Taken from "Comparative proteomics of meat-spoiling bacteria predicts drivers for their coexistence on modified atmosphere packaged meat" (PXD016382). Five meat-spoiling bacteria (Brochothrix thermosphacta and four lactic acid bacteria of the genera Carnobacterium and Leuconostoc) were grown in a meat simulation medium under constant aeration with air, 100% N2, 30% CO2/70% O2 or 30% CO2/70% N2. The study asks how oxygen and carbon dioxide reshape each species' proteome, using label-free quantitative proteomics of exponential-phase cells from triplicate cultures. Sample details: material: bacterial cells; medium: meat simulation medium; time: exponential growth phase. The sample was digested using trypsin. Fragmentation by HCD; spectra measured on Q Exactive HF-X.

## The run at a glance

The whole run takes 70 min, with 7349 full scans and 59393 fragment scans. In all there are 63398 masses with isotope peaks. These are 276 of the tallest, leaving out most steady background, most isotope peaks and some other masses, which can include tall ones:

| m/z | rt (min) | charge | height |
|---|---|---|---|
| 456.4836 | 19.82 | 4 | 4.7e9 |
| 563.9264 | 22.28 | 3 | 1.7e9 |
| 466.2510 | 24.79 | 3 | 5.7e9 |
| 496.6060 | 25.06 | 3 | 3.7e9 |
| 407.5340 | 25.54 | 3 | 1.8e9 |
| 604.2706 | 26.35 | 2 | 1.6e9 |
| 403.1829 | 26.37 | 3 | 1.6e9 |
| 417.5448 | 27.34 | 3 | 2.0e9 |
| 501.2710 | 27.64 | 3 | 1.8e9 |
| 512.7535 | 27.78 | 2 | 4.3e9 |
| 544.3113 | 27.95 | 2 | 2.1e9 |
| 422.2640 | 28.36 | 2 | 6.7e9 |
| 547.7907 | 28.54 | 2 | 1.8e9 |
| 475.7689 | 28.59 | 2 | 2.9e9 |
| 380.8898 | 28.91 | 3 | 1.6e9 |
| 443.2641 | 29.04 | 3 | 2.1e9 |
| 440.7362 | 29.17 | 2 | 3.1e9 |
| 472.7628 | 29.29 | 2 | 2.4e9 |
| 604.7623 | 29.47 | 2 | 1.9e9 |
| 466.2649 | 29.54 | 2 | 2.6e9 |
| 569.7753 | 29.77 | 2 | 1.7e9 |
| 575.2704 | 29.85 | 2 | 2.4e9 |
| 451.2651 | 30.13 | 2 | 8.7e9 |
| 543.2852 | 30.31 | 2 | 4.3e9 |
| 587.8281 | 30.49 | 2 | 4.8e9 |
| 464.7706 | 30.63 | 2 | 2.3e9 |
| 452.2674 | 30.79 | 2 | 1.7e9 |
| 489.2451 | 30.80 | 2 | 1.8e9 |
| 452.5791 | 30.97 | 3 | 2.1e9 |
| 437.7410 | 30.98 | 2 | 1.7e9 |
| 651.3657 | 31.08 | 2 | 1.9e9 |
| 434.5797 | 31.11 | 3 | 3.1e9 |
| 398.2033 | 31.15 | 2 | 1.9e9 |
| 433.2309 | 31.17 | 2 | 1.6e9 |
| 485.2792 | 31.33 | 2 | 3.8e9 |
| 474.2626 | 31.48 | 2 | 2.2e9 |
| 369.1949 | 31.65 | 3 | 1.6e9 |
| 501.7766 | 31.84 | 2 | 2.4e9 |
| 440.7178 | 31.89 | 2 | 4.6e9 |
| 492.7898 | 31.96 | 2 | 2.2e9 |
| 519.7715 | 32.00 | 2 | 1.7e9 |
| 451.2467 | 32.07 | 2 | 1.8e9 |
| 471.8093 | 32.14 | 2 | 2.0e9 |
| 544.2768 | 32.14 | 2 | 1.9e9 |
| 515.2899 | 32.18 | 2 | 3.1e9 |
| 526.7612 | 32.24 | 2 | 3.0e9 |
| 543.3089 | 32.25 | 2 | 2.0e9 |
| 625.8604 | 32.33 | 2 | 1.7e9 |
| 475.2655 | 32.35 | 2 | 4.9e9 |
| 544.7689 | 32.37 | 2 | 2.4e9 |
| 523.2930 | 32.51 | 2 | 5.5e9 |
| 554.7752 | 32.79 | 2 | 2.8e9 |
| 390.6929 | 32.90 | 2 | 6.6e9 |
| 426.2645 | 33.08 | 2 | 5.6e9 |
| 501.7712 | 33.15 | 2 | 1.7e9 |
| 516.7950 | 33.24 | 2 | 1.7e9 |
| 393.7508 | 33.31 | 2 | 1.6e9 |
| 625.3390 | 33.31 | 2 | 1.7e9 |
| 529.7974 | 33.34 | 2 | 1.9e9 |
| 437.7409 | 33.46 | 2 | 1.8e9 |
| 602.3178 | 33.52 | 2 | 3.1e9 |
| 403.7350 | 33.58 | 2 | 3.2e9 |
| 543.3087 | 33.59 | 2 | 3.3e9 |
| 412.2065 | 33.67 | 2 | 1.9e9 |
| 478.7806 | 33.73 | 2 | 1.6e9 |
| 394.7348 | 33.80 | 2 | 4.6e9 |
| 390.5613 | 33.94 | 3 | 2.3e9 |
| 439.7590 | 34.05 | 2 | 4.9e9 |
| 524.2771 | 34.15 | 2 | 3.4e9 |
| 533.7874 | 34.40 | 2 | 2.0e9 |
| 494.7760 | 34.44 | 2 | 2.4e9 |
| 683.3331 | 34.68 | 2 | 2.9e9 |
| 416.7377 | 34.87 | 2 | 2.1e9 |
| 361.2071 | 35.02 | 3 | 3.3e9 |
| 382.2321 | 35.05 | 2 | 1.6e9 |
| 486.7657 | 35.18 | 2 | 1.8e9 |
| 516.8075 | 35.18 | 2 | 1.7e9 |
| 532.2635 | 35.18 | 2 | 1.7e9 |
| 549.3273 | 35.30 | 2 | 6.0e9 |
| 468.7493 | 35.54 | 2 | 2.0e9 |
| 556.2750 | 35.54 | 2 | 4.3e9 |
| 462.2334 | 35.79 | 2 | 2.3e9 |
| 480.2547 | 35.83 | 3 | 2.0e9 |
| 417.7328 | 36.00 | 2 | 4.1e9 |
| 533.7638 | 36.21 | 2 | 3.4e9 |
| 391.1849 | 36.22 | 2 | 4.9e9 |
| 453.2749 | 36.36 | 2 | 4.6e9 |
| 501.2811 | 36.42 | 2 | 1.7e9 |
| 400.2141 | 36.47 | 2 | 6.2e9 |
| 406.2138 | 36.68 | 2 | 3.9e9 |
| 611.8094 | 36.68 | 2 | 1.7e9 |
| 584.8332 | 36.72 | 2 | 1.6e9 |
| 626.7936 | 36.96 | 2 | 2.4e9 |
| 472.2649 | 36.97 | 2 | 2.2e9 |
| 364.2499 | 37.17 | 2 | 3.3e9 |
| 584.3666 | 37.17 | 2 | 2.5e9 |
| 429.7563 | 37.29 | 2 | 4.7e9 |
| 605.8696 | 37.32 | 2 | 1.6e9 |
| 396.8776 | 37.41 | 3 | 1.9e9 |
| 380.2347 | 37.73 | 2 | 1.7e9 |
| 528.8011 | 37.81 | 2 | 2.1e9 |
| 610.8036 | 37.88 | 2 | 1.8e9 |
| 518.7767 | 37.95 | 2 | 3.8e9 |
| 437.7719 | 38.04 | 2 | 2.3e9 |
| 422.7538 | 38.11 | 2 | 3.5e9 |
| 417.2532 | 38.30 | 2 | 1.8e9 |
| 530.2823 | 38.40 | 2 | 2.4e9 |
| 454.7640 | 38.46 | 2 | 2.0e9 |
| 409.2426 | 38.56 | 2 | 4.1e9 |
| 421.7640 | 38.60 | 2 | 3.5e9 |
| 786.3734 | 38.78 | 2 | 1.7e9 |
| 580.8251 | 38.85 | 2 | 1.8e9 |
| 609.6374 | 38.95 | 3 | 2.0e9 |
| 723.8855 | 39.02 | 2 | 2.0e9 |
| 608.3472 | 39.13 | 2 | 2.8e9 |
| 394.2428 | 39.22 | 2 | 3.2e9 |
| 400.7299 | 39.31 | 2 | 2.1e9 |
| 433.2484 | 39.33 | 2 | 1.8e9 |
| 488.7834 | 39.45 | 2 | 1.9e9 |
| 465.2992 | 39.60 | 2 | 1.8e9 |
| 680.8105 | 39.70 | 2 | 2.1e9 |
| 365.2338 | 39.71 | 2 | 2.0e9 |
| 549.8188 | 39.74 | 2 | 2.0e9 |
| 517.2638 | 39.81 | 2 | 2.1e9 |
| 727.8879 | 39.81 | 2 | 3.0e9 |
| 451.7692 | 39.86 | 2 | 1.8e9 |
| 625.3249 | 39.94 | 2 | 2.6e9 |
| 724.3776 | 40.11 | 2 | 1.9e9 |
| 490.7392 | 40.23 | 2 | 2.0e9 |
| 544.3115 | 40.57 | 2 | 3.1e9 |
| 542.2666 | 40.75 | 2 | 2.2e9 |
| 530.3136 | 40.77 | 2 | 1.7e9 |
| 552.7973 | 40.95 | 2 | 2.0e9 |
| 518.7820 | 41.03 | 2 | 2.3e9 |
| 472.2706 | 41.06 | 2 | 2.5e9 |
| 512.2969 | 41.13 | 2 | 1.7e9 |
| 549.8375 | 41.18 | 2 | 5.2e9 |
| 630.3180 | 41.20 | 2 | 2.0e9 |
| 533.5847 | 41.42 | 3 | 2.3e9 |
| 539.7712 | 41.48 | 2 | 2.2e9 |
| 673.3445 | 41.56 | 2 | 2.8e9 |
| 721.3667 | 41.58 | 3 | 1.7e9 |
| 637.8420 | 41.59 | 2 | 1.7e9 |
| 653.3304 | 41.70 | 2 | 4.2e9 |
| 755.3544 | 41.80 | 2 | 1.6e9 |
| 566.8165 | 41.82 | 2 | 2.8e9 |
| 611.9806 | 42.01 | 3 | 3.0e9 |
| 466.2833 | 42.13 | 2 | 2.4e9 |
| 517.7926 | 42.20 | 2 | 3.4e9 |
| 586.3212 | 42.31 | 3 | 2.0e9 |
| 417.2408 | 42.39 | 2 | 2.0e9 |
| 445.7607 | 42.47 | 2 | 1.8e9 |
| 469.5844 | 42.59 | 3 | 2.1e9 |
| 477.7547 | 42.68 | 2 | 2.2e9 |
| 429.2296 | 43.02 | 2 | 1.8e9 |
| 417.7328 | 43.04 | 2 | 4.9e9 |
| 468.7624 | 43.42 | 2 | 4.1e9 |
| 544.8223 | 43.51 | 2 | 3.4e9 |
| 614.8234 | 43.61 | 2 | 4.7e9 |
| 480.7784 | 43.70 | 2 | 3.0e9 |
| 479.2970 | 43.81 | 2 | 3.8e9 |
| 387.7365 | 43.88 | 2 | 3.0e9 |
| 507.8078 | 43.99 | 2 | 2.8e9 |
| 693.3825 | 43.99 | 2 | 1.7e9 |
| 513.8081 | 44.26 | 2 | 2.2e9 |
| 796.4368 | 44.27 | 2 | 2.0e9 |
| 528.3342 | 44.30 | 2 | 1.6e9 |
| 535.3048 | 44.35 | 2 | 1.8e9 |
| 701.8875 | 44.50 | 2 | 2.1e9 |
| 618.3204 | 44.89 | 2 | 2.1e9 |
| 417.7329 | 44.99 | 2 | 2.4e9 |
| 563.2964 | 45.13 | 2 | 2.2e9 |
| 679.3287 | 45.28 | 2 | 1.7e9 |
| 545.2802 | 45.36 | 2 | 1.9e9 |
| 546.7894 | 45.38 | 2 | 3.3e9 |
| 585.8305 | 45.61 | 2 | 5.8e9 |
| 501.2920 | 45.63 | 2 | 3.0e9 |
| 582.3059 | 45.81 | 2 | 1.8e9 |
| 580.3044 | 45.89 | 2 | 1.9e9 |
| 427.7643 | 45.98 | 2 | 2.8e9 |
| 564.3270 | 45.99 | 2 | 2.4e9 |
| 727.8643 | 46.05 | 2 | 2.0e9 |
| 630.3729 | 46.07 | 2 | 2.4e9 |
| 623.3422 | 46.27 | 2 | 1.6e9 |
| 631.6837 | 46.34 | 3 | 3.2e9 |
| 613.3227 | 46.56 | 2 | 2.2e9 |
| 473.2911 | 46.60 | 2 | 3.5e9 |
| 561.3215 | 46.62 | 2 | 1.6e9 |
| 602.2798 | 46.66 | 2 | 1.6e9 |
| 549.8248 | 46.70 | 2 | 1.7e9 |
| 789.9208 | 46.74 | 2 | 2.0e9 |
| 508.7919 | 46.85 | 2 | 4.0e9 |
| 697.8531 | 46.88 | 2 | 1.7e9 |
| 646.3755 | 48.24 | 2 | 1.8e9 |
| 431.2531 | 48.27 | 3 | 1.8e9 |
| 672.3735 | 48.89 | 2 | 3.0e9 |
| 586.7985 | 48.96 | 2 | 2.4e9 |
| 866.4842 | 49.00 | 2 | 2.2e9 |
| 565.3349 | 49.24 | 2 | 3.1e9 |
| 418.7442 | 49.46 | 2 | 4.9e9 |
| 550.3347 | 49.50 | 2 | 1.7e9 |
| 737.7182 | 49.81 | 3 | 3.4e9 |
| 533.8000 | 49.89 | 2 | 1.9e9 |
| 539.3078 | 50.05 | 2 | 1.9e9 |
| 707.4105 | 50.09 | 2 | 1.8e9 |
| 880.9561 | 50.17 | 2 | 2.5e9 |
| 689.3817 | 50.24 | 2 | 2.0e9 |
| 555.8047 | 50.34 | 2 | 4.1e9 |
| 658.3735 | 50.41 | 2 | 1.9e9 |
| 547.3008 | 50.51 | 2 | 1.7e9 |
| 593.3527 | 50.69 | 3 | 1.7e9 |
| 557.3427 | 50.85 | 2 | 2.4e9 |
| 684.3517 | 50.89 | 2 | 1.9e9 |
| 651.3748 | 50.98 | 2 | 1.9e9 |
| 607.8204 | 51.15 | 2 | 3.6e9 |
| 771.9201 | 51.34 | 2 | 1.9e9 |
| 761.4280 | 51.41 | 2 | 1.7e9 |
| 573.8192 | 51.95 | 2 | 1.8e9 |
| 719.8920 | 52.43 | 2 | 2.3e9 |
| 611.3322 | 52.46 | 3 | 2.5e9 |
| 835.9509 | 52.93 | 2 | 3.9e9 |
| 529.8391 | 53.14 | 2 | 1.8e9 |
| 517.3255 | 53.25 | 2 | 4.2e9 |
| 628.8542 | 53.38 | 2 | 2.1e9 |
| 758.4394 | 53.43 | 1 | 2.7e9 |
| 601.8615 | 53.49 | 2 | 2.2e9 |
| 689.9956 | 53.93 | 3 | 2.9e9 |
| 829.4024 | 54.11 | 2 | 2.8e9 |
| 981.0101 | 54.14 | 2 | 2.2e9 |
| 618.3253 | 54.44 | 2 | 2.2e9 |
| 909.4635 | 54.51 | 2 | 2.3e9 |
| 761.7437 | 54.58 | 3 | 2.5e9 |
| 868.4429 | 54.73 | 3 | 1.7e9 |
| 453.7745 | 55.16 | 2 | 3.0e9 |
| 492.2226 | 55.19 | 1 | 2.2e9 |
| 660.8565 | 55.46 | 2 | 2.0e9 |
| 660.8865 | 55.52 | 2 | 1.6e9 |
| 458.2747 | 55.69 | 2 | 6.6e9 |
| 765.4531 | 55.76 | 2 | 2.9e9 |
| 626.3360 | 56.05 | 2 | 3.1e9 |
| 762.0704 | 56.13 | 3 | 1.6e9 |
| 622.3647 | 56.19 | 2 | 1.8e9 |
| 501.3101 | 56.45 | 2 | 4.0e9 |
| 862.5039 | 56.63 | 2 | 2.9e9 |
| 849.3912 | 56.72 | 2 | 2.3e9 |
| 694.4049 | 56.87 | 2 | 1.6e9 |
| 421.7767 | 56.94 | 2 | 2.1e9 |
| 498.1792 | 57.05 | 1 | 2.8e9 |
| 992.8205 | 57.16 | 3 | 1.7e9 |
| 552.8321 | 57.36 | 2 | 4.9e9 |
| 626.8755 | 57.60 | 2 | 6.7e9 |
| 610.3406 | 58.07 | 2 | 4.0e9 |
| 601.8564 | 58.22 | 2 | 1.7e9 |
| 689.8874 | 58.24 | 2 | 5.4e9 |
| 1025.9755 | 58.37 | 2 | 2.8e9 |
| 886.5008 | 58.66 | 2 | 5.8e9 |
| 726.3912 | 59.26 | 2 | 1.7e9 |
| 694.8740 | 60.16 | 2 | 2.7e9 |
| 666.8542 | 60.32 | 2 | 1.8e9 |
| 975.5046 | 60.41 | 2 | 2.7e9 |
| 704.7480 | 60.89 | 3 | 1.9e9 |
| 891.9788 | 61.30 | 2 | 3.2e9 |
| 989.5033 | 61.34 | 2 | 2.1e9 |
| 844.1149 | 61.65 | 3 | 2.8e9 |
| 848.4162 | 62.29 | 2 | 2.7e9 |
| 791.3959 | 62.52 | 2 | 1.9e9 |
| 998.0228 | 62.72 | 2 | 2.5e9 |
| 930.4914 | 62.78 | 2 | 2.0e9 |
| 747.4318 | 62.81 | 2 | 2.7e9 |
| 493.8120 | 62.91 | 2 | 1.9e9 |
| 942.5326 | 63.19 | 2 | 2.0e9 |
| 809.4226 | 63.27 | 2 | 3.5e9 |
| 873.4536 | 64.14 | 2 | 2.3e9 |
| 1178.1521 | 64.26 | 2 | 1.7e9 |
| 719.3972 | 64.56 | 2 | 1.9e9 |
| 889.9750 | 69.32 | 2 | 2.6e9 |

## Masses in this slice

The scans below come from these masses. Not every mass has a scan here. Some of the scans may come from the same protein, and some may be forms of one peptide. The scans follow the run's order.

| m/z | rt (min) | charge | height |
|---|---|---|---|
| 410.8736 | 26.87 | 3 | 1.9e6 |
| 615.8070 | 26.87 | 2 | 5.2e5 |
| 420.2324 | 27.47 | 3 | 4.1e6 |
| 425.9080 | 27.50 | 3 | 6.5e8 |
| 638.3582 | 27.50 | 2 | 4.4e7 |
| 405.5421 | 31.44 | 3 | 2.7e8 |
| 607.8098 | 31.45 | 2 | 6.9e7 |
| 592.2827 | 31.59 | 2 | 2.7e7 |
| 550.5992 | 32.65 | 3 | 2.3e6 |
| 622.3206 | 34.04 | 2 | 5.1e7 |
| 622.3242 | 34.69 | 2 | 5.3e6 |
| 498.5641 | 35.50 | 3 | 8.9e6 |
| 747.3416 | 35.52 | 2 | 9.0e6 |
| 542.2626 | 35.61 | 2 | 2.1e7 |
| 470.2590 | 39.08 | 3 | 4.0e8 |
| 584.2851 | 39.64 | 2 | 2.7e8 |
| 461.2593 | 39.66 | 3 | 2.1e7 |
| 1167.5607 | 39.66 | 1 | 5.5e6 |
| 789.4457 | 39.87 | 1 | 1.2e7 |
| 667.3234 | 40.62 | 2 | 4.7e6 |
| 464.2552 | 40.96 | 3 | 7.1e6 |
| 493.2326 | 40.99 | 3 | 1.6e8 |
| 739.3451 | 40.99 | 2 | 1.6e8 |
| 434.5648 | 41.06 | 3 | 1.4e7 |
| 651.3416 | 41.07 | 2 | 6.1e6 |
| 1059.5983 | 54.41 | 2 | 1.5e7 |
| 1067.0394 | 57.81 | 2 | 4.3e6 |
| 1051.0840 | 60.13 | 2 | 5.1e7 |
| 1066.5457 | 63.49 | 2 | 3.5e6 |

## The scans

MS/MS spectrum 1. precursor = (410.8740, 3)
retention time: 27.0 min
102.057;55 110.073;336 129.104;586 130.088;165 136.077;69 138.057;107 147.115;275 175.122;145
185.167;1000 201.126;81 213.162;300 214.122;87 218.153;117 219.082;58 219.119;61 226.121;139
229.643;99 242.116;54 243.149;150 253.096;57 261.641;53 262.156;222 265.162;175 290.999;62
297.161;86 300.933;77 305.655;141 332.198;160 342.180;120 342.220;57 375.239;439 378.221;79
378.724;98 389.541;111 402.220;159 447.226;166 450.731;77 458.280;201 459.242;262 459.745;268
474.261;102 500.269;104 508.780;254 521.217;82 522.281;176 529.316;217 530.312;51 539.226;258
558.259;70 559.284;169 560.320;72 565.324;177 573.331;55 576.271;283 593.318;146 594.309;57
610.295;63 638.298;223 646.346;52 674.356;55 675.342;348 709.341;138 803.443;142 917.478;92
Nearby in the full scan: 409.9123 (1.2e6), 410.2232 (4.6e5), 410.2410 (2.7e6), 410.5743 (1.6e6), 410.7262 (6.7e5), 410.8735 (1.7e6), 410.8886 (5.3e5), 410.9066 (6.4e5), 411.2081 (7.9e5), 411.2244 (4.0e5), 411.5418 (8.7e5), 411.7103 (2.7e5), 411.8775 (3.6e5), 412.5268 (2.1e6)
Peak assignments:
imm. H: 110.073
y1: 175.122
y4-CH4SO^2: 229.643
y4^2: 261.641
y2: 262.156
y5-CH4SO^2: 265.162
y5^2: 297.161
y3: 375.239
precursor-CH4SO^3: 389.541
y4-CH4SO: 458.280
b6-H2O: 521.217
y4: 522.281
y5-CH4SO: 529.316
b6: 539.226
y5: 593.318
b7: 638.298
b8: 709.341
Top hit: AAHDSGVAM(+15.99)ISR [0.99]

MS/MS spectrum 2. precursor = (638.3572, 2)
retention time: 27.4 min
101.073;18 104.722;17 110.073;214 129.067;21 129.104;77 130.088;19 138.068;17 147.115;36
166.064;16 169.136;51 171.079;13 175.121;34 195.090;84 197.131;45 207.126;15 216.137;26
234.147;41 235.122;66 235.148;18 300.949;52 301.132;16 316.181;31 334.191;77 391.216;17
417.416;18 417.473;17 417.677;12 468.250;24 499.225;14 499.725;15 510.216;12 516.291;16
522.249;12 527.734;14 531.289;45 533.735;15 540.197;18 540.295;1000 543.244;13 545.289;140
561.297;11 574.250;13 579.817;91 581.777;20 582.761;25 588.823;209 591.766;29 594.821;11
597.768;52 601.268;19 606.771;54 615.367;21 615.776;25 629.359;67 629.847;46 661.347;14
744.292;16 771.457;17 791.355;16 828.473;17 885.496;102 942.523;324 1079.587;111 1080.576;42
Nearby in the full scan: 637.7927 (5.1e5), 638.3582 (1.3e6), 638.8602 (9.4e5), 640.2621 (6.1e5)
Peak assignments:
imm. Q: 101.073
imm. H: 110.073
a2: 169.136
y1: 175.121
internal HG: 195.090
b2: 197.131
internal PH-CO: 207.126
internal PH: 235.122
b3-H2O: 316.181
b3: 334.191
b4: 391.216
y4: 516.291
y11^2: 540.295
y12^2: 588.823
y5: 615.367
precursor-H2O^2: 629.359
precursor-NH3^2: 629.847
b8: 661.347
y7: 771.457
y8: 828.473
y9: 885.496
y10: 942.523
y11: 1079.587
Top hit: VPHGGGGVVQNVR [0.99]

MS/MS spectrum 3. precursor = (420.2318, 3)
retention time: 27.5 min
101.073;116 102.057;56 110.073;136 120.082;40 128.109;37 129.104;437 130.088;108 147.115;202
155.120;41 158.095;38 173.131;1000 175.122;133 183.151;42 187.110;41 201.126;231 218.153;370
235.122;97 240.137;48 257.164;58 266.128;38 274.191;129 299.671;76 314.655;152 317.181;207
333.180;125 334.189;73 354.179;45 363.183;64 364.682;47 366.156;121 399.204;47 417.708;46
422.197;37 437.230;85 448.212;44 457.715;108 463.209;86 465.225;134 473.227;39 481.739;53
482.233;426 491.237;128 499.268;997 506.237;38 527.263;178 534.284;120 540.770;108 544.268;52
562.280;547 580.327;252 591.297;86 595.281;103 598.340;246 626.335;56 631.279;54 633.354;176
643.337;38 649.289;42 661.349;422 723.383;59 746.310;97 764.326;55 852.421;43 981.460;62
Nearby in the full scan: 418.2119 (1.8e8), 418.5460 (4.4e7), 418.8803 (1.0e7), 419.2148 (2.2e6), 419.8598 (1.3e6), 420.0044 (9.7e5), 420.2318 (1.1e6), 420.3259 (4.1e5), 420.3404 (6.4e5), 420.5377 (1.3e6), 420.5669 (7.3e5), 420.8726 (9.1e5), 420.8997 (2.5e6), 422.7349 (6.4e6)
Compared with scan 2, the neutral mass is about 17.03 Da lighter. Shared peaks include that scan's b3, b8 and y1. Moved by the same mass: that scan's y4 to 499.268, y5 to 598.340.
Peak assignments:
imm. Q: 101.073
imm. H: 110.073
y1-NH3: 158.095
y1: 175.122
y2-NH3: 257.164
y2: 274.191
y5^2: 299.671
b3: 334.189
y3-NH3: 354.179
internal PHGGGG: 463.209
y4: 499.268
a7: 534.284
b7-H2O: 544.268
b7: 562.280
y5: 598.340
a8: 633.354
b8-H2O: 643.337
b8: 661.349
Top hit: VPHGGGGVVQN(-17.03)VR [0.70]

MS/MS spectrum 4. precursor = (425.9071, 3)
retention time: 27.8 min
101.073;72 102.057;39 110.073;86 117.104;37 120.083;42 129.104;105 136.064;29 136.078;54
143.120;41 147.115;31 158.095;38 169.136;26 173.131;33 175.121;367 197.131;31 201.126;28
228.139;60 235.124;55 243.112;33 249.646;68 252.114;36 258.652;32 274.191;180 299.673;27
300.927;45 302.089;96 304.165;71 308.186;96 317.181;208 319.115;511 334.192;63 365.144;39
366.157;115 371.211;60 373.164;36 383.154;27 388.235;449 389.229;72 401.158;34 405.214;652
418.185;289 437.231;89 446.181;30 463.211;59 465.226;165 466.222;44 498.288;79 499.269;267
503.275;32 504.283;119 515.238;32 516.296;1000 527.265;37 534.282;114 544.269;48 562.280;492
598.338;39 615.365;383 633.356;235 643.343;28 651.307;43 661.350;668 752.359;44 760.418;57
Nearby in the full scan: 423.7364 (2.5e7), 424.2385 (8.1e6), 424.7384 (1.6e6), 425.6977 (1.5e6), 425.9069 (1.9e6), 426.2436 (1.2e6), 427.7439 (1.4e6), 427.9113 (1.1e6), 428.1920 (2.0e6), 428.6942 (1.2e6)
Same neutral mass as scan 2, at another charge and at about the same time. Recurring here: scan 2's b2, b3, b8, y1, y4 and y5.
Peak assignments:
imm. Q: 101.073
imm. H: 110.073
y1-NH3: 158.095
a2: 169.136
y1: 175.121
b2: 197.131
internal VQ: 228.139
internal PH: 235.124
internal QN: 243.112
internal HGG: 252.114
y4^2: 258.652
y2: 274.191
y5-NH3^2: 299.673
y5^2: 308.186
b3: 334.192
y3-NH3: 371.211
y3: 388.235
internal PHGGGG: 463.211
y4-H2O: 498.288
y4-NH3: 499.269
y4: 516.296
a7: 534.282
b7-H2O: 544.269
b7: 562.280
y5-NH3: 598.338
y5: 615.365
a8: 633.356
b8-H2O: 643.343
b8: 661.350
b9: 760.418
Top hit: VPHGGGGVVQNVR [0.99]

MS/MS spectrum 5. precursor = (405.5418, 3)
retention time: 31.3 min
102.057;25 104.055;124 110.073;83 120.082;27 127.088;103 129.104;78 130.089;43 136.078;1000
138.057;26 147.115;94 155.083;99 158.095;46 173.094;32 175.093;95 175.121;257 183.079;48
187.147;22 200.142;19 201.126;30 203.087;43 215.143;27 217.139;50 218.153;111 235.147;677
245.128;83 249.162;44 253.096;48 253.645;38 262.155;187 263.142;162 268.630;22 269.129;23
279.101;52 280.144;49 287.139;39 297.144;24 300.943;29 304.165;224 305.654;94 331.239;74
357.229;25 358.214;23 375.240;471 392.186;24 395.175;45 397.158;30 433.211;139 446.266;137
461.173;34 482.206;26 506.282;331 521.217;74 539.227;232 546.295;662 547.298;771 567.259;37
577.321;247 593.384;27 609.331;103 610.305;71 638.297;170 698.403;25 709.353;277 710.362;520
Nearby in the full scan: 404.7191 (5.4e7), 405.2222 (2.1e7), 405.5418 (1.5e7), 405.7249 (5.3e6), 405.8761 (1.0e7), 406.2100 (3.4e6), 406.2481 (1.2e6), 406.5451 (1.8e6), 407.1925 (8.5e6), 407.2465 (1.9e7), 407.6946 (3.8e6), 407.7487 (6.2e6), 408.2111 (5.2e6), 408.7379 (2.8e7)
Against scan 1, the neutral mass is about 16.00 Da lighter. Shared peaks include that scan's b6, b7, y1, y2 and y3. Shifted by that mass, divided by the ion's charge: scan 1's y4 to 506.282, y4^2 to 253.645, y5 to 577.321.
Peak assignments:
imm. M: 104.055
imm. H: 110.073
y1-NH3: 158.095
y1: 175.121
y2-NH3: 245.128
y4^2: 253.645
y2: 262.155
b3: 280.144
y3-H2O: 357.229
y3-NH3: 358.214
y3: 375.240
b4: 395.175
b5: 482.206
y4: 506.282
b6-H2O: 521.217
b6: 539.227
y5: 577.321
a7: 610.305
b7: 638.297
Top hit: AAHDSGVAMISR [0.99]

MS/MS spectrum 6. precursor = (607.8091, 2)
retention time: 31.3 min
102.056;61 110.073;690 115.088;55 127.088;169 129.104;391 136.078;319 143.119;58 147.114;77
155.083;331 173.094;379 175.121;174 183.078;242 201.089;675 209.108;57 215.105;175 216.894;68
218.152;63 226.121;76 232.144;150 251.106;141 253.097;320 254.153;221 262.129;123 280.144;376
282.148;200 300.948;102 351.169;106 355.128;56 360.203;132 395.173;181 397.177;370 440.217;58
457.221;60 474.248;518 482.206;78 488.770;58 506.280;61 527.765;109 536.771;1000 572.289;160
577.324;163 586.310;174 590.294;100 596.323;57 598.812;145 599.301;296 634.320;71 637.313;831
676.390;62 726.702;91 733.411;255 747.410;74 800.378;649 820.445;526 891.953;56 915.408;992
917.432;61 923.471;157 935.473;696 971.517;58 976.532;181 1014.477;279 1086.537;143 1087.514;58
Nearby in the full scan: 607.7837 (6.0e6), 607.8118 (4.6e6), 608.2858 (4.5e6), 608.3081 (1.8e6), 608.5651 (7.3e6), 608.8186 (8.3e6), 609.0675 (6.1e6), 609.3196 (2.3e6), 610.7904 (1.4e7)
Same neutral mass as scan 5, at another charge and at about the same time. Shared peaks include scan 5's b3, b4, b5, y1, y4 and y5.
Peak assignments:
imm. H: 110.073
a2: 115.088
y1: 175.121
b3: 280.144
b4: 395.173
b5: 482.206
y4: 506.280
y10-H2O^2: 527.765
y10^2: 536.771
y11^2: 572.289
y5: 577.324
precursor-NH3^2: 599.301
y6: 676.390
y7: 733.411
y8: 820.445
y9: 935.473
Top hit: AAHDSGVAMISR [0.99]
Probably co-isolated: EAVDYYNQGR [z=2] - b2 201.089, y2 232.144, y3 360.203, y4 474.248, y5 637.313, y6 800.378, y7 915.408, y8 1014.477

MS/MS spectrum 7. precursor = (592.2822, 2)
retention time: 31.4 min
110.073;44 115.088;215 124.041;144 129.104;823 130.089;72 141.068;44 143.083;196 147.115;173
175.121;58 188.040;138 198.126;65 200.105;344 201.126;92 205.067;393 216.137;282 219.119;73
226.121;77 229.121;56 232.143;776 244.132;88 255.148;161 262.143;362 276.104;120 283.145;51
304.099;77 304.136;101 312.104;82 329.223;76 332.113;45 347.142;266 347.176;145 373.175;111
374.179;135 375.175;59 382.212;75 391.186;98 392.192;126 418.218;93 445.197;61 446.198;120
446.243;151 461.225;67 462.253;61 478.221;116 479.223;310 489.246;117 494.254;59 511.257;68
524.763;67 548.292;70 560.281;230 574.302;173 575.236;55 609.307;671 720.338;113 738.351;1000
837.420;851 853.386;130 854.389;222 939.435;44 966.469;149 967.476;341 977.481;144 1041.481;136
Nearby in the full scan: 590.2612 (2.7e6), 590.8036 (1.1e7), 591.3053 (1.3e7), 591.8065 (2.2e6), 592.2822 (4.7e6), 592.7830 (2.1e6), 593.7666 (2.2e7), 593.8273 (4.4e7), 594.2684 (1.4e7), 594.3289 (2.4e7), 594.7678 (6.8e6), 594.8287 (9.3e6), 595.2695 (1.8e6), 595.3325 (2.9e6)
Peak assignments:
a2: 115.088
b2: 143.083
y1: 175.121
b3: 200.105
internal VE-CO: 201.126
internal GM(+15.99): 205.067
internal VE: 229.121
y2: 232.143
internal AGM(+15.99): 276.104
b4-CH4SO: 283.145
internal GM(+15.99)V: 304.136
b4: 347.142
internal AGM(+15.99)V: 375.175
b5-CH4SO: 382.212
y4: 446.243
b6-CH4SO: 511.257
precursor-CH4SO^2: 560.281
y5: 609.307
y6-H2O: 720.338
y6: 738.351
y7: 837.420
y9-CH4SO: 977.481
y9: 1041.481
Top hit: AAGM(+15.99)VEYVDGR [0.99]

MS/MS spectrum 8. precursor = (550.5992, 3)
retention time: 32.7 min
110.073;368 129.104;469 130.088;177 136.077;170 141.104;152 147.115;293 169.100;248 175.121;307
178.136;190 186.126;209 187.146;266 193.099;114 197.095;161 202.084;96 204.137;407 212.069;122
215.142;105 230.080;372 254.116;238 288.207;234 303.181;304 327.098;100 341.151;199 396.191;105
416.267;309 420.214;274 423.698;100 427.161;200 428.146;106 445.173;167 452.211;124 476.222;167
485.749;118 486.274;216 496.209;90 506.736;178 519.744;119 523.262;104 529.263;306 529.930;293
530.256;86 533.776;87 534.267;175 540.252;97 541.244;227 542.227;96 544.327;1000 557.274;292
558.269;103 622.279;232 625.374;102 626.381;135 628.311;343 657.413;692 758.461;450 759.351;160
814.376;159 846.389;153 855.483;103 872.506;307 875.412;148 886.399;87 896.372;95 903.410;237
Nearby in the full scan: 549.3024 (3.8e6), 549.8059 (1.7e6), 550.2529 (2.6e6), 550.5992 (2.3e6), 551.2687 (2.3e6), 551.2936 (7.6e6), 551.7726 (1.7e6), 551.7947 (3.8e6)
Peak assignments:
imm. H: 110.073
y1-NH3: 130.088
imm. Y: 136.077
y1: 147.115
b8^2: 476.222
b10^2: 622.279
b7: 814.376
Top hit: REDGQLDHYELM(+15.99)K [0.90]

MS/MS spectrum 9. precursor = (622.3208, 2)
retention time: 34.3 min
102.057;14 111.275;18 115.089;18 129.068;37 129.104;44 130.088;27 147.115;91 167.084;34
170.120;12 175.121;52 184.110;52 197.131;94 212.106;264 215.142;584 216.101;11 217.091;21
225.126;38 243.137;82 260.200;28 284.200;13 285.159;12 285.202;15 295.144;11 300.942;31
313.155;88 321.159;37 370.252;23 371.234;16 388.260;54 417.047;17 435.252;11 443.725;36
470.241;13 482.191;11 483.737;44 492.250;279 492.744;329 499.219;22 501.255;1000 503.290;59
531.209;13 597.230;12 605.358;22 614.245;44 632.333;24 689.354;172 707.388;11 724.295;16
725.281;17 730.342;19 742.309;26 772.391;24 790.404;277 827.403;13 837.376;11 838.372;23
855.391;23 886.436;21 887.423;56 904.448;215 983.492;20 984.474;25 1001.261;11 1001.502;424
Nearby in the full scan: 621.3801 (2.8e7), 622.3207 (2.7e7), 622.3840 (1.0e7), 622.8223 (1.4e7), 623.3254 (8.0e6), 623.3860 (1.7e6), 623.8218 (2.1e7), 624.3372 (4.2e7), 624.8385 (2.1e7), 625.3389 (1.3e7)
Peak assignments:
a1: 102.057
y1-H2O: 129.104
y1-NH3: 130.088
y1: 147.115
internal PN-CO: 184.110
internal PN: 212.106
a2: 215.142
internal NT: 216.101
b2-H2O: 225.126
b2: 243.137
y2: 260.200
internal PNT-H2O: 295.144
internal PNT: 313.155
y3-H2O: 370.252
y3-NH3: 371.234
y3: 388.260
y8-H2O^2: 443.725
y9-H2O^2: 492.250
y9-NH3^2: 492.744
internal PNTGE: 499.219
y9^2: 501.255
y4: 503.290
internal PNTGED: 614.245
y5: 632.333
y6: 689.354
y7-H2O: 772.391
y7: 790.404
b8-H2O: 838.372
y8-H2O: 886.436
y8-NH3: 887.423
y8: 904.448
y9-H2O: 983.492
y9-NH3: 984.474
y9: 1001.502
Top hit: EIPNTGEDQLK [0.99]

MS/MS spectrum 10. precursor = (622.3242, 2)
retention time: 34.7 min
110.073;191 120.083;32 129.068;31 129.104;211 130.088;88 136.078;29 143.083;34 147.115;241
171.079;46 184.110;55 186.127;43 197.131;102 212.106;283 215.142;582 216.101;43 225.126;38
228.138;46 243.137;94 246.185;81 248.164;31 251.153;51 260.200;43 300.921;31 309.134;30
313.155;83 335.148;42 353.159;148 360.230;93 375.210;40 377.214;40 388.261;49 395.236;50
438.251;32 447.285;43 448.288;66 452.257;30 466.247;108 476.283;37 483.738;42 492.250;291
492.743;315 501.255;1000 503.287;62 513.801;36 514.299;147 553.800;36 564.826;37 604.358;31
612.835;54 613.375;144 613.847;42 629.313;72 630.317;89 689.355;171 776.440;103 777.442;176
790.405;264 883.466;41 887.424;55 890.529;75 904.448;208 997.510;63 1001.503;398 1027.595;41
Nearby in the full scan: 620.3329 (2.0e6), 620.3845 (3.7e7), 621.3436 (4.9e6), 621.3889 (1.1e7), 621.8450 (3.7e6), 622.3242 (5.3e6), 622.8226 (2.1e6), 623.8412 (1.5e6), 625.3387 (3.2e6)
The same precursor as scan 9 and at about the same time. Recurring here: that scan's y2, y3, y4, y6, y7, y8, y9 and y9^2.
Peak assignments:
y1-H2O: 129.104
y1-NH3: 130.088
y1: 147.115
internal PN-CO: 184.110
internal PN: 212.106
a2: 215.142
internal NT: 216.101
b2-H2O: 225.126
b2: 243.137
y2: 260.200
internal PNT: 313.155
y3: 388.261
y9-H2O^2: 492.250
y9-NH3^2: 492.743
y9^2: 501.255
y4: 503.287
y6: 689.355
y7: 790.405
y8-NH3: 887.424
y8: 904.448
y9: 1001.503
Top hit: EIPNTGEDQLK [0.90]

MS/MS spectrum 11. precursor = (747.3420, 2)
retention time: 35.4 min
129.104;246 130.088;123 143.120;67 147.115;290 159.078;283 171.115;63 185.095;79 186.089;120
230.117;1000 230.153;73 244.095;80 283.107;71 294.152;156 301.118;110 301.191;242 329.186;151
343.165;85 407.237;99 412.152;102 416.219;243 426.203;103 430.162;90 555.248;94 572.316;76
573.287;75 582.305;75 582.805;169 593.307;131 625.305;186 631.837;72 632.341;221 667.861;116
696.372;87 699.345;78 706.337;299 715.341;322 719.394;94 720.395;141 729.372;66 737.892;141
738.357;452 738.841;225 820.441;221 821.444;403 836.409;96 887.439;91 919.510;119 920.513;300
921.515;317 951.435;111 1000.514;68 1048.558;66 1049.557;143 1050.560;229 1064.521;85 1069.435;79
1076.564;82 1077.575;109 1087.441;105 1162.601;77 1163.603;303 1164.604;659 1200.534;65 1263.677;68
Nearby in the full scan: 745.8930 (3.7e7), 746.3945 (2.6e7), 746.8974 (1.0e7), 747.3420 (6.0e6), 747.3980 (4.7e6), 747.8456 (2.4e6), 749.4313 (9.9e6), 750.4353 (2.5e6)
Peak assignments:
y1-H2O: 129.104
y1-NH3: 130.088
y1: 147.115
y2-CH4SO: 230.153
y2: 294.152
y3: 407.237
b4-H2O: 412.152
b4: 430.162
y10-CH4SO^2: 593.307
y10^2: 625.305
y5: 699.345
precursor-CH4SO^2: 715.341
y6: 836.409
y7-CH4SO: 887.439
y7: 951.435
y8: 1064.521
b9-H2O: 1069.435
b9: 1087.441
b10: 1200.534
Top hit: EDGQLDHYELM(+15.99)K [0.99]
Probably co-isolated: TGAVNEVTFRPGDK [z=2] - b2 159.078, b3 230.117, b4 329.186, y4 416.219, y6 719.394, y7 820.441, y8 919.510, y9 1048.558, y10 1162.601

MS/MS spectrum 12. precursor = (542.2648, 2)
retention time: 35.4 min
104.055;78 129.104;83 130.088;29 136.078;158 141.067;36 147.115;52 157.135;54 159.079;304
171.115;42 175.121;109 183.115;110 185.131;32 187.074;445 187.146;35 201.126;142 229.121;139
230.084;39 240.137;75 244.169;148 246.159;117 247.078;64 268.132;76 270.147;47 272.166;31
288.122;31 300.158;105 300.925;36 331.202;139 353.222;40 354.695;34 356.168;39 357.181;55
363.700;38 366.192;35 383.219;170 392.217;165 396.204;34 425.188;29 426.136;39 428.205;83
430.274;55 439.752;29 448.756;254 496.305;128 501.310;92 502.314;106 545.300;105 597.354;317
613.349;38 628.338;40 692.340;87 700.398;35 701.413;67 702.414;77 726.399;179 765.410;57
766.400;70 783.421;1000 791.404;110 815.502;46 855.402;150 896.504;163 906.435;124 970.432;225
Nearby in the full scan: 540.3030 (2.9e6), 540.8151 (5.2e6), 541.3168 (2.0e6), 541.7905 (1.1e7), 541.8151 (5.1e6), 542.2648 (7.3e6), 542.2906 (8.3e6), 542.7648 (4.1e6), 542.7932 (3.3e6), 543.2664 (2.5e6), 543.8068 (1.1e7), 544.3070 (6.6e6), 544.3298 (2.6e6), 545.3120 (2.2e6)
Peak assignments:
imm. M: 104.055
y1-H2O: 129.104
y1-NH3: 130.088
imm. Y: 136.078
y1: 147.115
a2: 201.126
b2: 229.121
y2: 244.169
y3: 331.202
y7-CH4SO^2: 396.204
internal DYM(+15.99): 426.136
y7^2: 428.205
y4: 430.274
y5: 545.300
y6-CH4SO: 628.338
y6: 692.340
y7-CH4SO: 791.404
y7: 855.402
y8-CH4SO: 906.435
y8: 970.432
Top hit: IDYM(+15.99)DVSPK [0.50]; or LDYM(+15.99)DVSPK [0.50]
The I/L forms fit the peaks equally well.
Probably co-isolated: DALGETLHAR [z=2] - y1 175.121, b2 187.074, y2 246.159, b3 300.158, b4 357.181, y3 383.219, y4 496.305, y5 597.354, y6 726.399, y7 783.421, y8 896.504

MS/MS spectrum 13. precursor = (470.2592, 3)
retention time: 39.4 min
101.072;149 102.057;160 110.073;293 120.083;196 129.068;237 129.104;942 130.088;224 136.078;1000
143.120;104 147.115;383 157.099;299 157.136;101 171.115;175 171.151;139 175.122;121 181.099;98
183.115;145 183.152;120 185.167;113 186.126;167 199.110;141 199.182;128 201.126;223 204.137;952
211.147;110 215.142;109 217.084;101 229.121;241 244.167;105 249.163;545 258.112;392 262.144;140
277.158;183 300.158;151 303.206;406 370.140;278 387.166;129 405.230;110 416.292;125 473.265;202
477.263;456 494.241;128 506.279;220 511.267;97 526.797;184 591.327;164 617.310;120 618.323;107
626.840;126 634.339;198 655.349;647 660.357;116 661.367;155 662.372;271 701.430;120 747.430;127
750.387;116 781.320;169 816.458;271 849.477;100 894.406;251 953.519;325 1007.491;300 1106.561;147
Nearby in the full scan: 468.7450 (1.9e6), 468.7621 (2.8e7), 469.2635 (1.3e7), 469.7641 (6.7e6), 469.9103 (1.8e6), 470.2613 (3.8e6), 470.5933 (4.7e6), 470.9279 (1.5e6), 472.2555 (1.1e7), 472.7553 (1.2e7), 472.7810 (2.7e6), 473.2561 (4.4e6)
Peak assignments:
internal GA-CO: 101.072
imm. E: 102.057
imm. H: 110.073
internal GA: 129.068
a2: 129.104
y1-NH3: 130.088
y1: 147.115
b2: 157.099
y2-H2O: 186.126
internal EV-CO: 201.126
y2: 204.137
internal EV: 229.121
internal GAE: 258.112
internal AEV: 300.158
y3: 303.206
y4: 416.292
y9^2: 477.263
y10^2: 526.797
y12-NH3^2: 618.323
y12^2: 626.840
y13^2: 655.349
y7: 701.430
y8: 816.458
y9: 953.519
b11: 1106.561
Top hit: VGAEVHDGDILVGK [0.99]

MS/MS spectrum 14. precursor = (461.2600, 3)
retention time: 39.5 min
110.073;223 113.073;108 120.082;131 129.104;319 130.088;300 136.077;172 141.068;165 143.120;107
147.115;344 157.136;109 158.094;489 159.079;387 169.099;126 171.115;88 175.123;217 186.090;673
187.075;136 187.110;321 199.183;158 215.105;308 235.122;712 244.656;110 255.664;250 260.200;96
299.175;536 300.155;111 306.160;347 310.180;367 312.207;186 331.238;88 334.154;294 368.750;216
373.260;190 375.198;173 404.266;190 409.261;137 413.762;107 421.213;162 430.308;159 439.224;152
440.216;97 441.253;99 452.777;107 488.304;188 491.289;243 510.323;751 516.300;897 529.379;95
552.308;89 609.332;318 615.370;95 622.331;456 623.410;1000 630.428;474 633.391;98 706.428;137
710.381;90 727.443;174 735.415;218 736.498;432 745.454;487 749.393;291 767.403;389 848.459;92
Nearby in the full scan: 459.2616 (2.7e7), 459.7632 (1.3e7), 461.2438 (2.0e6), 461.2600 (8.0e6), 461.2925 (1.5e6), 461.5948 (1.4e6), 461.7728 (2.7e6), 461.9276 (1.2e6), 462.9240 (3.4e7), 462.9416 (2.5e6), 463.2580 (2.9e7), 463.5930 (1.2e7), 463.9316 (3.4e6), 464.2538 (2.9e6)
Peak assignments:
imm. H: 110.073
y1-H2O: 129.104
y1-NH3: 130.088
imm. Y: 136.077
y1: 147.115
b2: 235.122
b3: 306.160
y2: 310.180
y7-H2O^2: 375.198
y3-H2O: 421.213
y3: 439.224
a5: 488.304
b5: 516.300
y4: 552.308
y5: 609.332
b6: 615.370
y6: 710.381
y7-H2O: 749.393
y7: 767.403
y8-H2O: 848.459
Top hit: PHAPLVGTGIEYK [0.99]

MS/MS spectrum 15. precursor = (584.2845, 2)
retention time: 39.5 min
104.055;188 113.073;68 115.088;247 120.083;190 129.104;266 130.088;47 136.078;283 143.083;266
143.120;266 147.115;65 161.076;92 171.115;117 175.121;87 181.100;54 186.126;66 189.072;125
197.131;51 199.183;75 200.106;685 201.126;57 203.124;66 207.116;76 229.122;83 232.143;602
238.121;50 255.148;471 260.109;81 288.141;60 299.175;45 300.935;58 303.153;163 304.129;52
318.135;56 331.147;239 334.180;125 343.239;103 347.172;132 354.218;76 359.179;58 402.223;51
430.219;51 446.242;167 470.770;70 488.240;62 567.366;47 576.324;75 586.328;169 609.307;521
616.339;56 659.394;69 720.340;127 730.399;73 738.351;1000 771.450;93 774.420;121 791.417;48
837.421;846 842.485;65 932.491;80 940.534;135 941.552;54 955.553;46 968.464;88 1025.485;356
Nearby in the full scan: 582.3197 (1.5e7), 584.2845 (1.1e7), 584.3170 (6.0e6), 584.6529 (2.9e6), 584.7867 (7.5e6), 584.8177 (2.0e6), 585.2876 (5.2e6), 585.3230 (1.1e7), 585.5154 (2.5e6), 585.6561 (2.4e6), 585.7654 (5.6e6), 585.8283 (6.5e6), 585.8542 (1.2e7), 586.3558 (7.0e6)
Compared with scan 7, the neutral mass is about 16.00 Da lighter. The peaks in common include that scan's b2, b3, y1, y2, y4, y5, y6 and y7. Shifted by that mass: scan 7's b4 to 331.147, y9 to 1025.485.
Peak assignments:
imm. M: 104.055
a2: 115.088
imm. Y: 136.078
b2: 143.083
internal GM-CO: 161.076
y1: 175.121
internal GM: 189.072
b3: 200.106
internal VE-CO: 201.126
internal VE: 229.122
y2: 232.143
internal AGM: 260.109
internal GMV: 288.141
a4: 303.153
b4: 331.147
y3: 347.172
internal AGMV: 359.179
a5: 402.223
b5: 430.219
y4: 446.242
y5: 609.307
y6-H2O: 720.340
y6: 738.351
y7: 837.421
y8: 968.464
y9: 1025.485
Top hit: AAGMVEYVDGR [0.99]

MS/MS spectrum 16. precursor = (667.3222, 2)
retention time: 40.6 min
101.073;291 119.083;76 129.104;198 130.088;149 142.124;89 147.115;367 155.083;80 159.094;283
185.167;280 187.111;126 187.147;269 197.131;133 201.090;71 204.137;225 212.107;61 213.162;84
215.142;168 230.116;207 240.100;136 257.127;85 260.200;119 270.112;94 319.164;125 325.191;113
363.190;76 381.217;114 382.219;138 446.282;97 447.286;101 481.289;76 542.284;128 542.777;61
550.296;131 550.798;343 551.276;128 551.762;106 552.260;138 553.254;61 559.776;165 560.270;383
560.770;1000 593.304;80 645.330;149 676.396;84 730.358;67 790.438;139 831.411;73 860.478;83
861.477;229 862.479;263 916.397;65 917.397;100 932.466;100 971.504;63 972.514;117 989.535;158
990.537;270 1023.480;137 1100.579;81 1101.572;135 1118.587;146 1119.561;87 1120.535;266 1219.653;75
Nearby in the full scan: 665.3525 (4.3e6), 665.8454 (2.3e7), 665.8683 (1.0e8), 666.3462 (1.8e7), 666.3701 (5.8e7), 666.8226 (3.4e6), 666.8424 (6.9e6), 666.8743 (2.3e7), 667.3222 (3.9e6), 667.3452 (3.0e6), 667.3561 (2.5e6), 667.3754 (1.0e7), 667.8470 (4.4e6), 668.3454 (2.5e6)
Peak assignments:
y1-H2O: 129.104
y1-NH3: 130.088
y1: 147.115
imm. W: 159.094
a2: 187.111
y3: 363.190
y9^2: 559.776
y5: 593.304
y6: 730.358
y7: 831.411
y8: 932.466
Top hit: VDWTTHMVTDK isolated at M+1 [0.90]

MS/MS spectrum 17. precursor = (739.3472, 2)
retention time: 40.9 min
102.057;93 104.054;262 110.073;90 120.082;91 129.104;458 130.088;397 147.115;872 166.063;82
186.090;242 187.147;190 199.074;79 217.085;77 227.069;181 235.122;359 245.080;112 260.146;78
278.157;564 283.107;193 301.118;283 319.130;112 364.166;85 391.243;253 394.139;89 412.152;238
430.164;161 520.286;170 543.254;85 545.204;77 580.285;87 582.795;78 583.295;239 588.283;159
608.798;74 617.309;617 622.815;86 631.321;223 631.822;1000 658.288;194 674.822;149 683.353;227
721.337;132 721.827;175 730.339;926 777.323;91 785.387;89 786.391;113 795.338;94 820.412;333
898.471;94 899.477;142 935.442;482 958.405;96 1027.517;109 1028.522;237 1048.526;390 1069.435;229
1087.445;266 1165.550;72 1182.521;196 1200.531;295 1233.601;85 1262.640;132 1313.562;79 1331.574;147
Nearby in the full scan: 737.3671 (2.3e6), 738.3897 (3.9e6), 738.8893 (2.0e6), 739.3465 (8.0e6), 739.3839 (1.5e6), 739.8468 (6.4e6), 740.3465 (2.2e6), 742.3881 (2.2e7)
Against scan 11, the neutral mass is about 15.99 Da lighter. Shared peaks include scan 11's b4, b9, b10 and y1. Shifted by that mass: scan 11's y2 to 278.157, y3 to 391.243, y5 to 683.353, y6 to 820.412, y7 to 935.442.
Peak assignments:
a1: 102.057
imm. M: 104.054
imm. H: 110.073
y1-H2O: 129.104
y1-NH3: 130.088
y1: 147.115
internal GQ: 186.090
a2: 217.085
b2-H2O: 227.069
b2: 245.080
y2-H2O: 260.146
y2: 278.157
internal DGQ: 301.118
y3: 391.243
b4-H2O: 412.152
b4: 430.164
y4: 520.286
internal DHYE: 545.204
y9-NH3^2: 580.285
y10-NH3^2: 608.798
y10^2: 617.309
y11^2: 674.822
y5: 683.353
precursor-H2O^2: 730.339
b7-H2O: 777.323
b7: 795.338
y6: 820.412
y7: 935.442
b8: 958.405
y8: 1048.526
b9-H2O: 1069.435
b9: 1087.445
b10-H2O: 1182.521
b10: 1200.531
y10: 1233.601
b11-H2O: 1313.562
b11: 1331.574
Top hit: EDGQLDHYELMK [0.99]

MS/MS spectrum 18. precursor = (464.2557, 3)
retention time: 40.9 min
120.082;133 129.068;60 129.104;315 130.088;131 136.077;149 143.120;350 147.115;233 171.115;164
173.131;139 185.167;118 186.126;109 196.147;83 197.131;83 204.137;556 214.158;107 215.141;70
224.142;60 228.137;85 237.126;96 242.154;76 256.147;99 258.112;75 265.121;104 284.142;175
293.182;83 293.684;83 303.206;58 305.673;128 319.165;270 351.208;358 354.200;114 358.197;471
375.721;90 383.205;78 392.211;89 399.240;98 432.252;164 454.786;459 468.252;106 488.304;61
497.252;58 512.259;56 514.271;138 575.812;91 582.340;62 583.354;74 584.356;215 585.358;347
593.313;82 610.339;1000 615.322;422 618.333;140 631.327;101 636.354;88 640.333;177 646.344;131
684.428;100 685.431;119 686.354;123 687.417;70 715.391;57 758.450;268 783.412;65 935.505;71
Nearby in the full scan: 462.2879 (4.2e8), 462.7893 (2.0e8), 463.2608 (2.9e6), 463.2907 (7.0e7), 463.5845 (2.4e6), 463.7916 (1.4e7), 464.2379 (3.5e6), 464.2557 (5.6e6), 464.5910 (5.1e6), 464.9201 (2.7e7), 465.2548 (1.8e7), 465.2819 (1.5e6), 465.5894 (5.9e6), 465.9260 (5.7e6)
Peak assignments:
a2: 129.104
y1-NH3: 130.088
y1: 147.115
y2-H2O: 186.126
y2: 204.137
b3: 228.137
internal GAE: 258.112
y3: 303.206
y9^2: 468.252
b6: 593.313
y13^2: 646.344
y9: 935.505
Top hit: VGAEVHD(-18.01)GDILVGK [0.45]; or VGAEVHDGD(-18.01)ILVGK [0.40]
The fragments leave the site open.

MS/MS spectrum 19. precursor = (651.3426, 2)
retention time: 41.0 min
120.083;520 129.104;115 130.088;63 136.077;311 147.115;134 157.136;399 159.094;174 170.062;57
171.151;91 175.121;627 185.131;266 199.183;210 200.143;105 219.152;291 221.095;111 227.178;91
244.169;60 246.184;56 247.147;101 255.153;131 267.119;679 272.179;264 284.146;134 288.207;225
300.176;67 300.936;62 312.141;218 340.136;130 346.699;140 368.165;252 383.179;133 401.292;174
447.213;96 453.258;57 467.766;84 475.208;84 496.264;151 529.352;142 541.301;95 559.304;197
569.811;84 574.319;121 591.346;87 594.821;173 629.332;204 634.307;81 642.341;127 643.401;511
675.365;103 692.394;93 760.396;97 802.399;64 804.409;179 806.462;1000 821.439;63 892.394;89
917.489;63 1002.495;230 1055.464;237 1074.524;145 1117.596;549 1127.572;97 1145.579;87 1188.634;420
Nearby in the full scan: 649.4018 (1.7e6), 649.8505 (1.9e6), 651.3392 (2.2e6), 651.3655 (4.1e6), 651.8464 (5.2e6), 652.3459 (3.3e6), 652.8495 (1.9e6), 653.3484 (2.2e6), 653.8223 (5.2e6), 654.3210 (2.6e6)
Peak assignments:
imm. F: 120.083
imm. Y: 136.077
y1: 175.121
b2: 221.095
y5^2: 346.699
b3: 368.165
y7^2: 467.766
y8^2: 541.301
y9^2: 569.811
y4-NH3: 574.319
y4: 591.346
precursor-H2O^2: 642.341
y5-NH3: 675.365
y5: 692.394
y6-NH3: 804.409
y6: 821.439
y7-NH3: 917.489
b9: 1127.572
Top hit: YGFIETPYRR [0.90]; or YGFLETPYRR [0.05]
The I/L forms fit the peaks equally well.

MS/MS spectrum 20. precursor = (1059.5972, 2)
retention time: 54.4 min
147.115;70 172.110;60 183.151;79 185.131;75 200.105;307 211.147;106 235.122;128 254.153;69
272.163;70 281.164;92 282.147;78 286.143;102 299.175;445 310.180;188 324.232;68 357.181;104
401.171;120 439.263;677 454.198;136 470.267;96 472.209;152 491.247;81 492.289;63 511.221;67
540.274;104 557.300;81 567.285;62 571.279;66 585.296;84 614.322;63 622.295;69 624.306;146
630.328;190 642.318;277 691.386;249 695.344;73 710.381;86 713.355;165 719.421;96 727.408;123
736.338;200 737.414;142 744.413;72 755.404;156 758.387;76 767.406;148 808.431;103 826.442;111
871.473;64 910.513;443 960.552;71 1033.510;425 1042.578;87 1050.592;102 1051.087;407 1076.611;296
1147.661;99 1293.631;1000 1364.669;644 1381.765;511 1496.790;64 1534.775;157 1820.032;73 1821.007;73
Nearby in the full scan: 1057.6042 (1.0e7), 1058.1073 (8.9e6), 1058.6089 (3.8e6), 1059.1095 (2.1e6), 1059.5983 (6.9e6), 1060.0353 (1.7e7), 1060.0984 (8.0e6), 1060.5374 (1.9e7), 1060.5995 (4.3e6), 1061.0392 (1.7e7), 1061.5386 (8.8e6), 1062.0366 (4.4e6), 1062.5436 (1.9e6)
Compared with scan 14, the neutral mass is about 736.42 Da heavier. Recurring here: that scan's y1, y2, y6 and y7. Shifted by that mass: that scan's b3 to 1042.578 (b10 here).
Peak assignments:
y1: 147.115
a2: 172.110
b2: 200.105
b3-H2O: 281.164
b3-NH3: 282.147
b3: 299.175
y2: 310.180
internal PLL: 324.232
internal PLLD: 439.263
b5-NH3: 492.289
y13^2: 691.386
y6: 710.381
b7-H2O: 719.421
y7: 767.406
y17^2: 910.513
b10: 1042.578
precursor-H2O^2: 1050.592
precursor-NH3^2: 1051.087
y10: 1076.611
y13: 1381.765
y14: 1496.790
y17: 1820.032
Top hit: QAVPLLDPHAPLVGTGIEYK [0.90]
Probably co-isolated: GITLGPDMDYSVIQPAGETR [z=2] - b3 272.163, y6 630.328, y7 758.387, y8 871.473

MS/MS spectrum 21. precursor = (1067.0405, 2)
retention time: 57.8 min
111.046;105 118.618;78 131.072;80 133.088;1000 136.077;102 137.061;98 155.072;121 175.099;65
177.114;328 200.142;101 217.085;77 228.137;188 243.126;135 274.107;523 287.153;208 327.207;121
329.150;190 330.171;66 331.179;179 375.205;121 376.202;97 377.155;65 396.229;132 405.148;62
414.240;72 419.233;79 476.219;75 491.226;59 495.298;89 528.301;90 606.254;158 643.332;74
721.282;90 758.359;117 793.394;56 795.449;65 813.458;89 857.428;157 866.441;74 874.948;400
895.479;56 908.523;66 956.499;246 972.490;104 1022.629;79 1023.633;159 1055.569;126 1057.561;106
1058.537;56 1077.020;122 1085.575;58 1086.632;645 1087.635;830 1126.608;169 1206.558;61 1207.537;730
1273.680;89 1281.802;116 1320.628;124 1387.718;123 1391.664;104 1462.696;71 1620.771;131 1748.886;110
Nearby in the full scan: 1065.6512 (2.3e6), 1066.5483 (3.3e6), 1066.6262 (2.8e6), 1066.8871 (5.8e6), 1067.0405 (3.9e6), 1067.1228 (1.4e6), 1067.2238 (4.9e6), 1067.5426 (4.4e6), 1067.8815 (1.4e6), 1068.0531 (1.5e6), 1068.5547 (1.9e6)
Peak assignments:
a2: 200.142
b2: 228.137
b3: 327.207
y3: 376.202
b4-H2O: 396.229
b4: 414.240
y4: 491.226
b5-H2O: 495.298
y5: 606.254
y6: 721.282
b9-H2O: 795.449
b9: 813.458
b10-H2O: 908.523
precursor-NH3^2: 1058.537
y10: 1207.537
y11: 1320.628
y12: 1391.664
y13: 1462.696
y15: 1620.771
Top hit: QVVSVGTAAIPFLEN(+0.98)DDSNR [0.98]

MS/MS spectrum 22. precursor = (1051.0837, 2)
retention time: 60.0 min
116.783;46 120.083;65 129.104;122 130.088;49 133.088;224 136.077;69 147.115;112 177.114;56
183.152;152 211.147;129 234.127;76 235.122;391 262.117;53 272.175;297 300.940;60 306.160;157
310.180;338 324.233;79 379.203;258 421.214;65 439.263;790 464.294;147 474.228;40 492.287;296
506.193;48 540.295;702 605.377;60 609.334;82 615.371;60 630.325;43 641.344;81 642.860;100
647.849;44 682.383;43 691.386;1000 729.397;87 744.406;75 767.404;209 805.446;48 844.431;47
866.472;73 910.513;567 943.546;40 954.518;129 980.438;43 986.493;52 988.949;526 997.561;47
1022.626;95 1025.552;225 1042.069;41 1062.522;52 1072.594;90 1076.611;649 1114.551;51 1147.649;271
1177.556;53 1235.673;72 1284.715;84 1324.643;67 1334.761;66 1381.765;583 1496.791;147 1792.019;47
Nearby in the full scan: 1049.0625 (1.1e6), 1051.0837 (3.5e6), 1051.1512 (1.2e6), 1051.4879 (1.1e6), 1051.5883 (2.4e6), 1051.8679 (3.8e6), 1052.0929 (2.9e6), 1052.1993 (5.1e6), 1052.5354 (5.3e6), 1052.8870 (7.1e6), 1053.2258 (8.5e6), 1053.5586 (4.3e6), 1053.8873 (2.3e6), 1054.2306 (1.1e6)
Relative to scan 20, the neutral mass is about 17.03 Da lighter. The peaks in common include scan 20's y1, y2, y7, y10, y13, y13^2, y14 and y17^2. Shifted by that mass: scan 20's b10 to 1025.552.
Peak assignments:
y1-H2O: 129.104
y1-NH3: 130.088
imm. Y: 136.077
y1: 147.115
internal PL-CO: 183.152
internal PL: 211.147
internal PH: 235.122
internal PHA: 306.160
y2: 310.180
internal PLL: 324.233
b4: 379.203
y3-H2O: 421.214
internal PLLD: 439.263
a5: 464.294
b5: 492.287
b6: 605.377
y5: 609.334
internal PHAPLV: 615.371
y12^2: 642.860
y13-H2O^2: 682.383
y13^2: 691.386
y7: 767.404
y15^2: 805.446
y8: 866.472
y17^2: 910.513
b9: 954.518
a10: 997.561
b10: 1025.552
precursor-H2O^2: 1042.069
y10: 1076.611
y11: 1147.649
y12: 1284.715
b13: 1334.761
y13: 1381.765
y14: 1496.791
Top hit: (-17.03)-QAVPLLDPHAPLVGTGIEYK [0.99]

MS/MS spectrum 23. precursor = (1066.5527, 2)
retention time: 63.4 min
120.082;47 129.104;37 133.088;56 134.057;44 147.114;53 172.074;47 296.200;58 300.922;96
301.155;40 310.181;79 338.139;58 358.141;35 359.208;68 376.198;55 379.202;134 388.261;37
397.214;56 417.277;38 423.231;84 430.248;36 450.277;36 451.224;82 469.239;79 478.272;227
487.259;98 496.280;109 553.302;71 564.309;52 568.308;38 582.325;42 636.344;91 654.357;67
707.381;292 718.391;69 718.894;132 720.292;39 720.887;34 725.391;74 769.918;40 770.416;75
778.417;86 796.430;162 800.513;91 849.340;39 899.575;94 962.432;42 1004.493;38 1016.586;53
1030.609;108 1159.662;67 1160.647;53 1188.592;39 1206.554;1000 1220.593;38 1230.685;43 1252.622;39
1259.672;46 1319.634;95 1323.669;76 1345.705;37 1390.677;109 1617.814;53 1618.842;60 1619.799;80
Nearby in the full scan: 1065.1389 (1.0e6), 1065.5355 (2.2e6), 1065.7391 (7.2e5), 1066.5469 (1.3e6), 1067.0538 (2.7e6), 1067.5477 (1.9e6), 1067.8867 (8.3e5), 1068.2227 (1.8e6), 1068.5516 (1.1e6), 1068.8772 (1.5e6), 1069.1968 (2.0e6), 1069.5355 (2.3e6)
Relative to scan 21, the neutral mass is about 0.98 Da lighter. Recurring here: scan 21's y3. Shifted by that mass: scan 21's y6 to 720.292, y10 to 1206.554, y11 to 1319.634, y12 to 1390.677, y15 to 1619.799.
Peak assignments:
imm. F: 120.082
internal GTAA: 301.155
b3-NH3: 310.181
y3: 376.198
b4-NH3: 397.214
internal PFLE: 487.259
b5-NH3: 496.280
b6-NH3: 553.302
b7-NH3: 654.357
y6: 720.292
b8-NH3: 725.391
b9-NH3: 796.430
y7: 849.340
y8: 962.432
y10: 1206.554
y11: 1319.634
y12: 1390.677
y15: 1619.799
Top hit: QVVSVGTAAIPFLENDDSNR [0.90]

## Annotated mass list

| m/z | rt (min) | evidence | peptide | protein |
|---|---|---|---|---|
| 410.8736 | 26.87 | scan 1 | AAHDSGVAM(+15.99)ISR | rpoB |
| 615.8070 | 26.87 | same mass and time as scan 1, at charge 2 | AAHDSGVAM(+15.99)ISR | rpoB |
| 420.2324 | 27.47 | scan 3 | VPHGGGGVVQN(-17.03)VR (uncertain) | rpoB, if the peptide is right |
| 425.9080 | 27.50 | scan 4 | VPHGGGGVVQNVR | rpoB |
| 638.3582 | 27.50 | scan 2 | VPHGGGGVVQNVR | rpoB |
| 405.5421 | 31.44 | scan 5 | AAHDSGVAMISR | rpoB |
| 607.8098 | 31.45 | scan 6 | AAHDSGVAMISR | rpoB |
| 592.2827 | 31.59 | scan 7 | AAGM(+15.99)VEYVDGR | rpoB |
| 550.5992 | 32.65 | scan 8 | REDGQLDHYELM(+15.99)K | rpoB |
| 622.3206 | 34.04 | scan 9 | EIPNTGEDQLK | rpoB |
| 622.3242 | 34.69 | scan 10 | EIPNTGEDQLK | rpoB |
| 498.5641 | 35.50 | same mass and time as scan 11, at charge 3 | EDGQLDHYELM(+15.99)K | rpoB |
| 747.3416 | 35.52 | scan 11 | EDGQLDHYELM(+15.99)K | rpoB |
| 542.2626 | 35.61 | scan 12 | IDYM(+15.99)DVSPK (I or L uncertain) | rpoB |
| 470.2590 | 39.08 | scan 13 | VGAEVHDGDILVGK | rpoB |
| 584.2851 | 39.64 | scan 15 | AAGMVEYVDGR | rpoB |
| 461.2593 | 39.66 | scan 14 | PHAPLVGTGIEYK | rpoB |
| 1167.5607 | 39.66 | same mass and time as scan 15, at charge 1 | AAGMVEYVDGR | rpoB |
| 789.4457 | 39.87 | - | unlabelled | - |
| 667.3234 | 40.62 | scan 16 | VDWTTHMVTDK isolated at M+1 | rpoB |
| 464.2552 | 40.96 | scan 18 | VGAEVHD(-18.01)GDILVGK (site uncertain) | rpoB |
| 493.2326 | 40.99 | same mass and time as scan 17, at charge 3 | EDGQLDHYELMK | rpoB |
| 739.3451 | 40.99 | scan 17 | EDGQLDHYELMK | rpoB |
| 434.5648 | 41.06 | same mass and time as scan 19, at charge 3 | YGFIETPYRR | rpoB |
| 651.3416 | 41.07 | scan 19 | YGFIETPYRR | rpoB |
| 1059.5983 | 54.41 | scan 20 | QAVPLLDPHAPLVGTGIEYK | rpoB |
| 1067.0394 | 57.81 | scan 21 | QVVSVGTAAIPFLEN(+0.98)DDSNR | rpoB |
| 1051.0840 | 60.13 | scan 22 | (-17.03)-QAVPLLDPHAPLVGTGIEYK | rpoB |
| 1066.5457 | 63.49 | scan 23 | QVVSVGTAAIPFLENDDSNR | rpoB |

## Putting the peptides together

- Scans 1, 2, 4, 5, 6, 7, 8, 9, 10, 11, 12, 13, 14, 15, 16, 17, 18, 19, 20, 21, 22 and 23: 13 peptides of DNA-directed RNA polymerase subunit beta (rpoB, A0A9Q3SW08). These scans cover residues 546-566, 614-642, 652-694, 700-712, 810-820, 830-843 and 877-889 of its 1204 residues. Scan 3 may belong here too.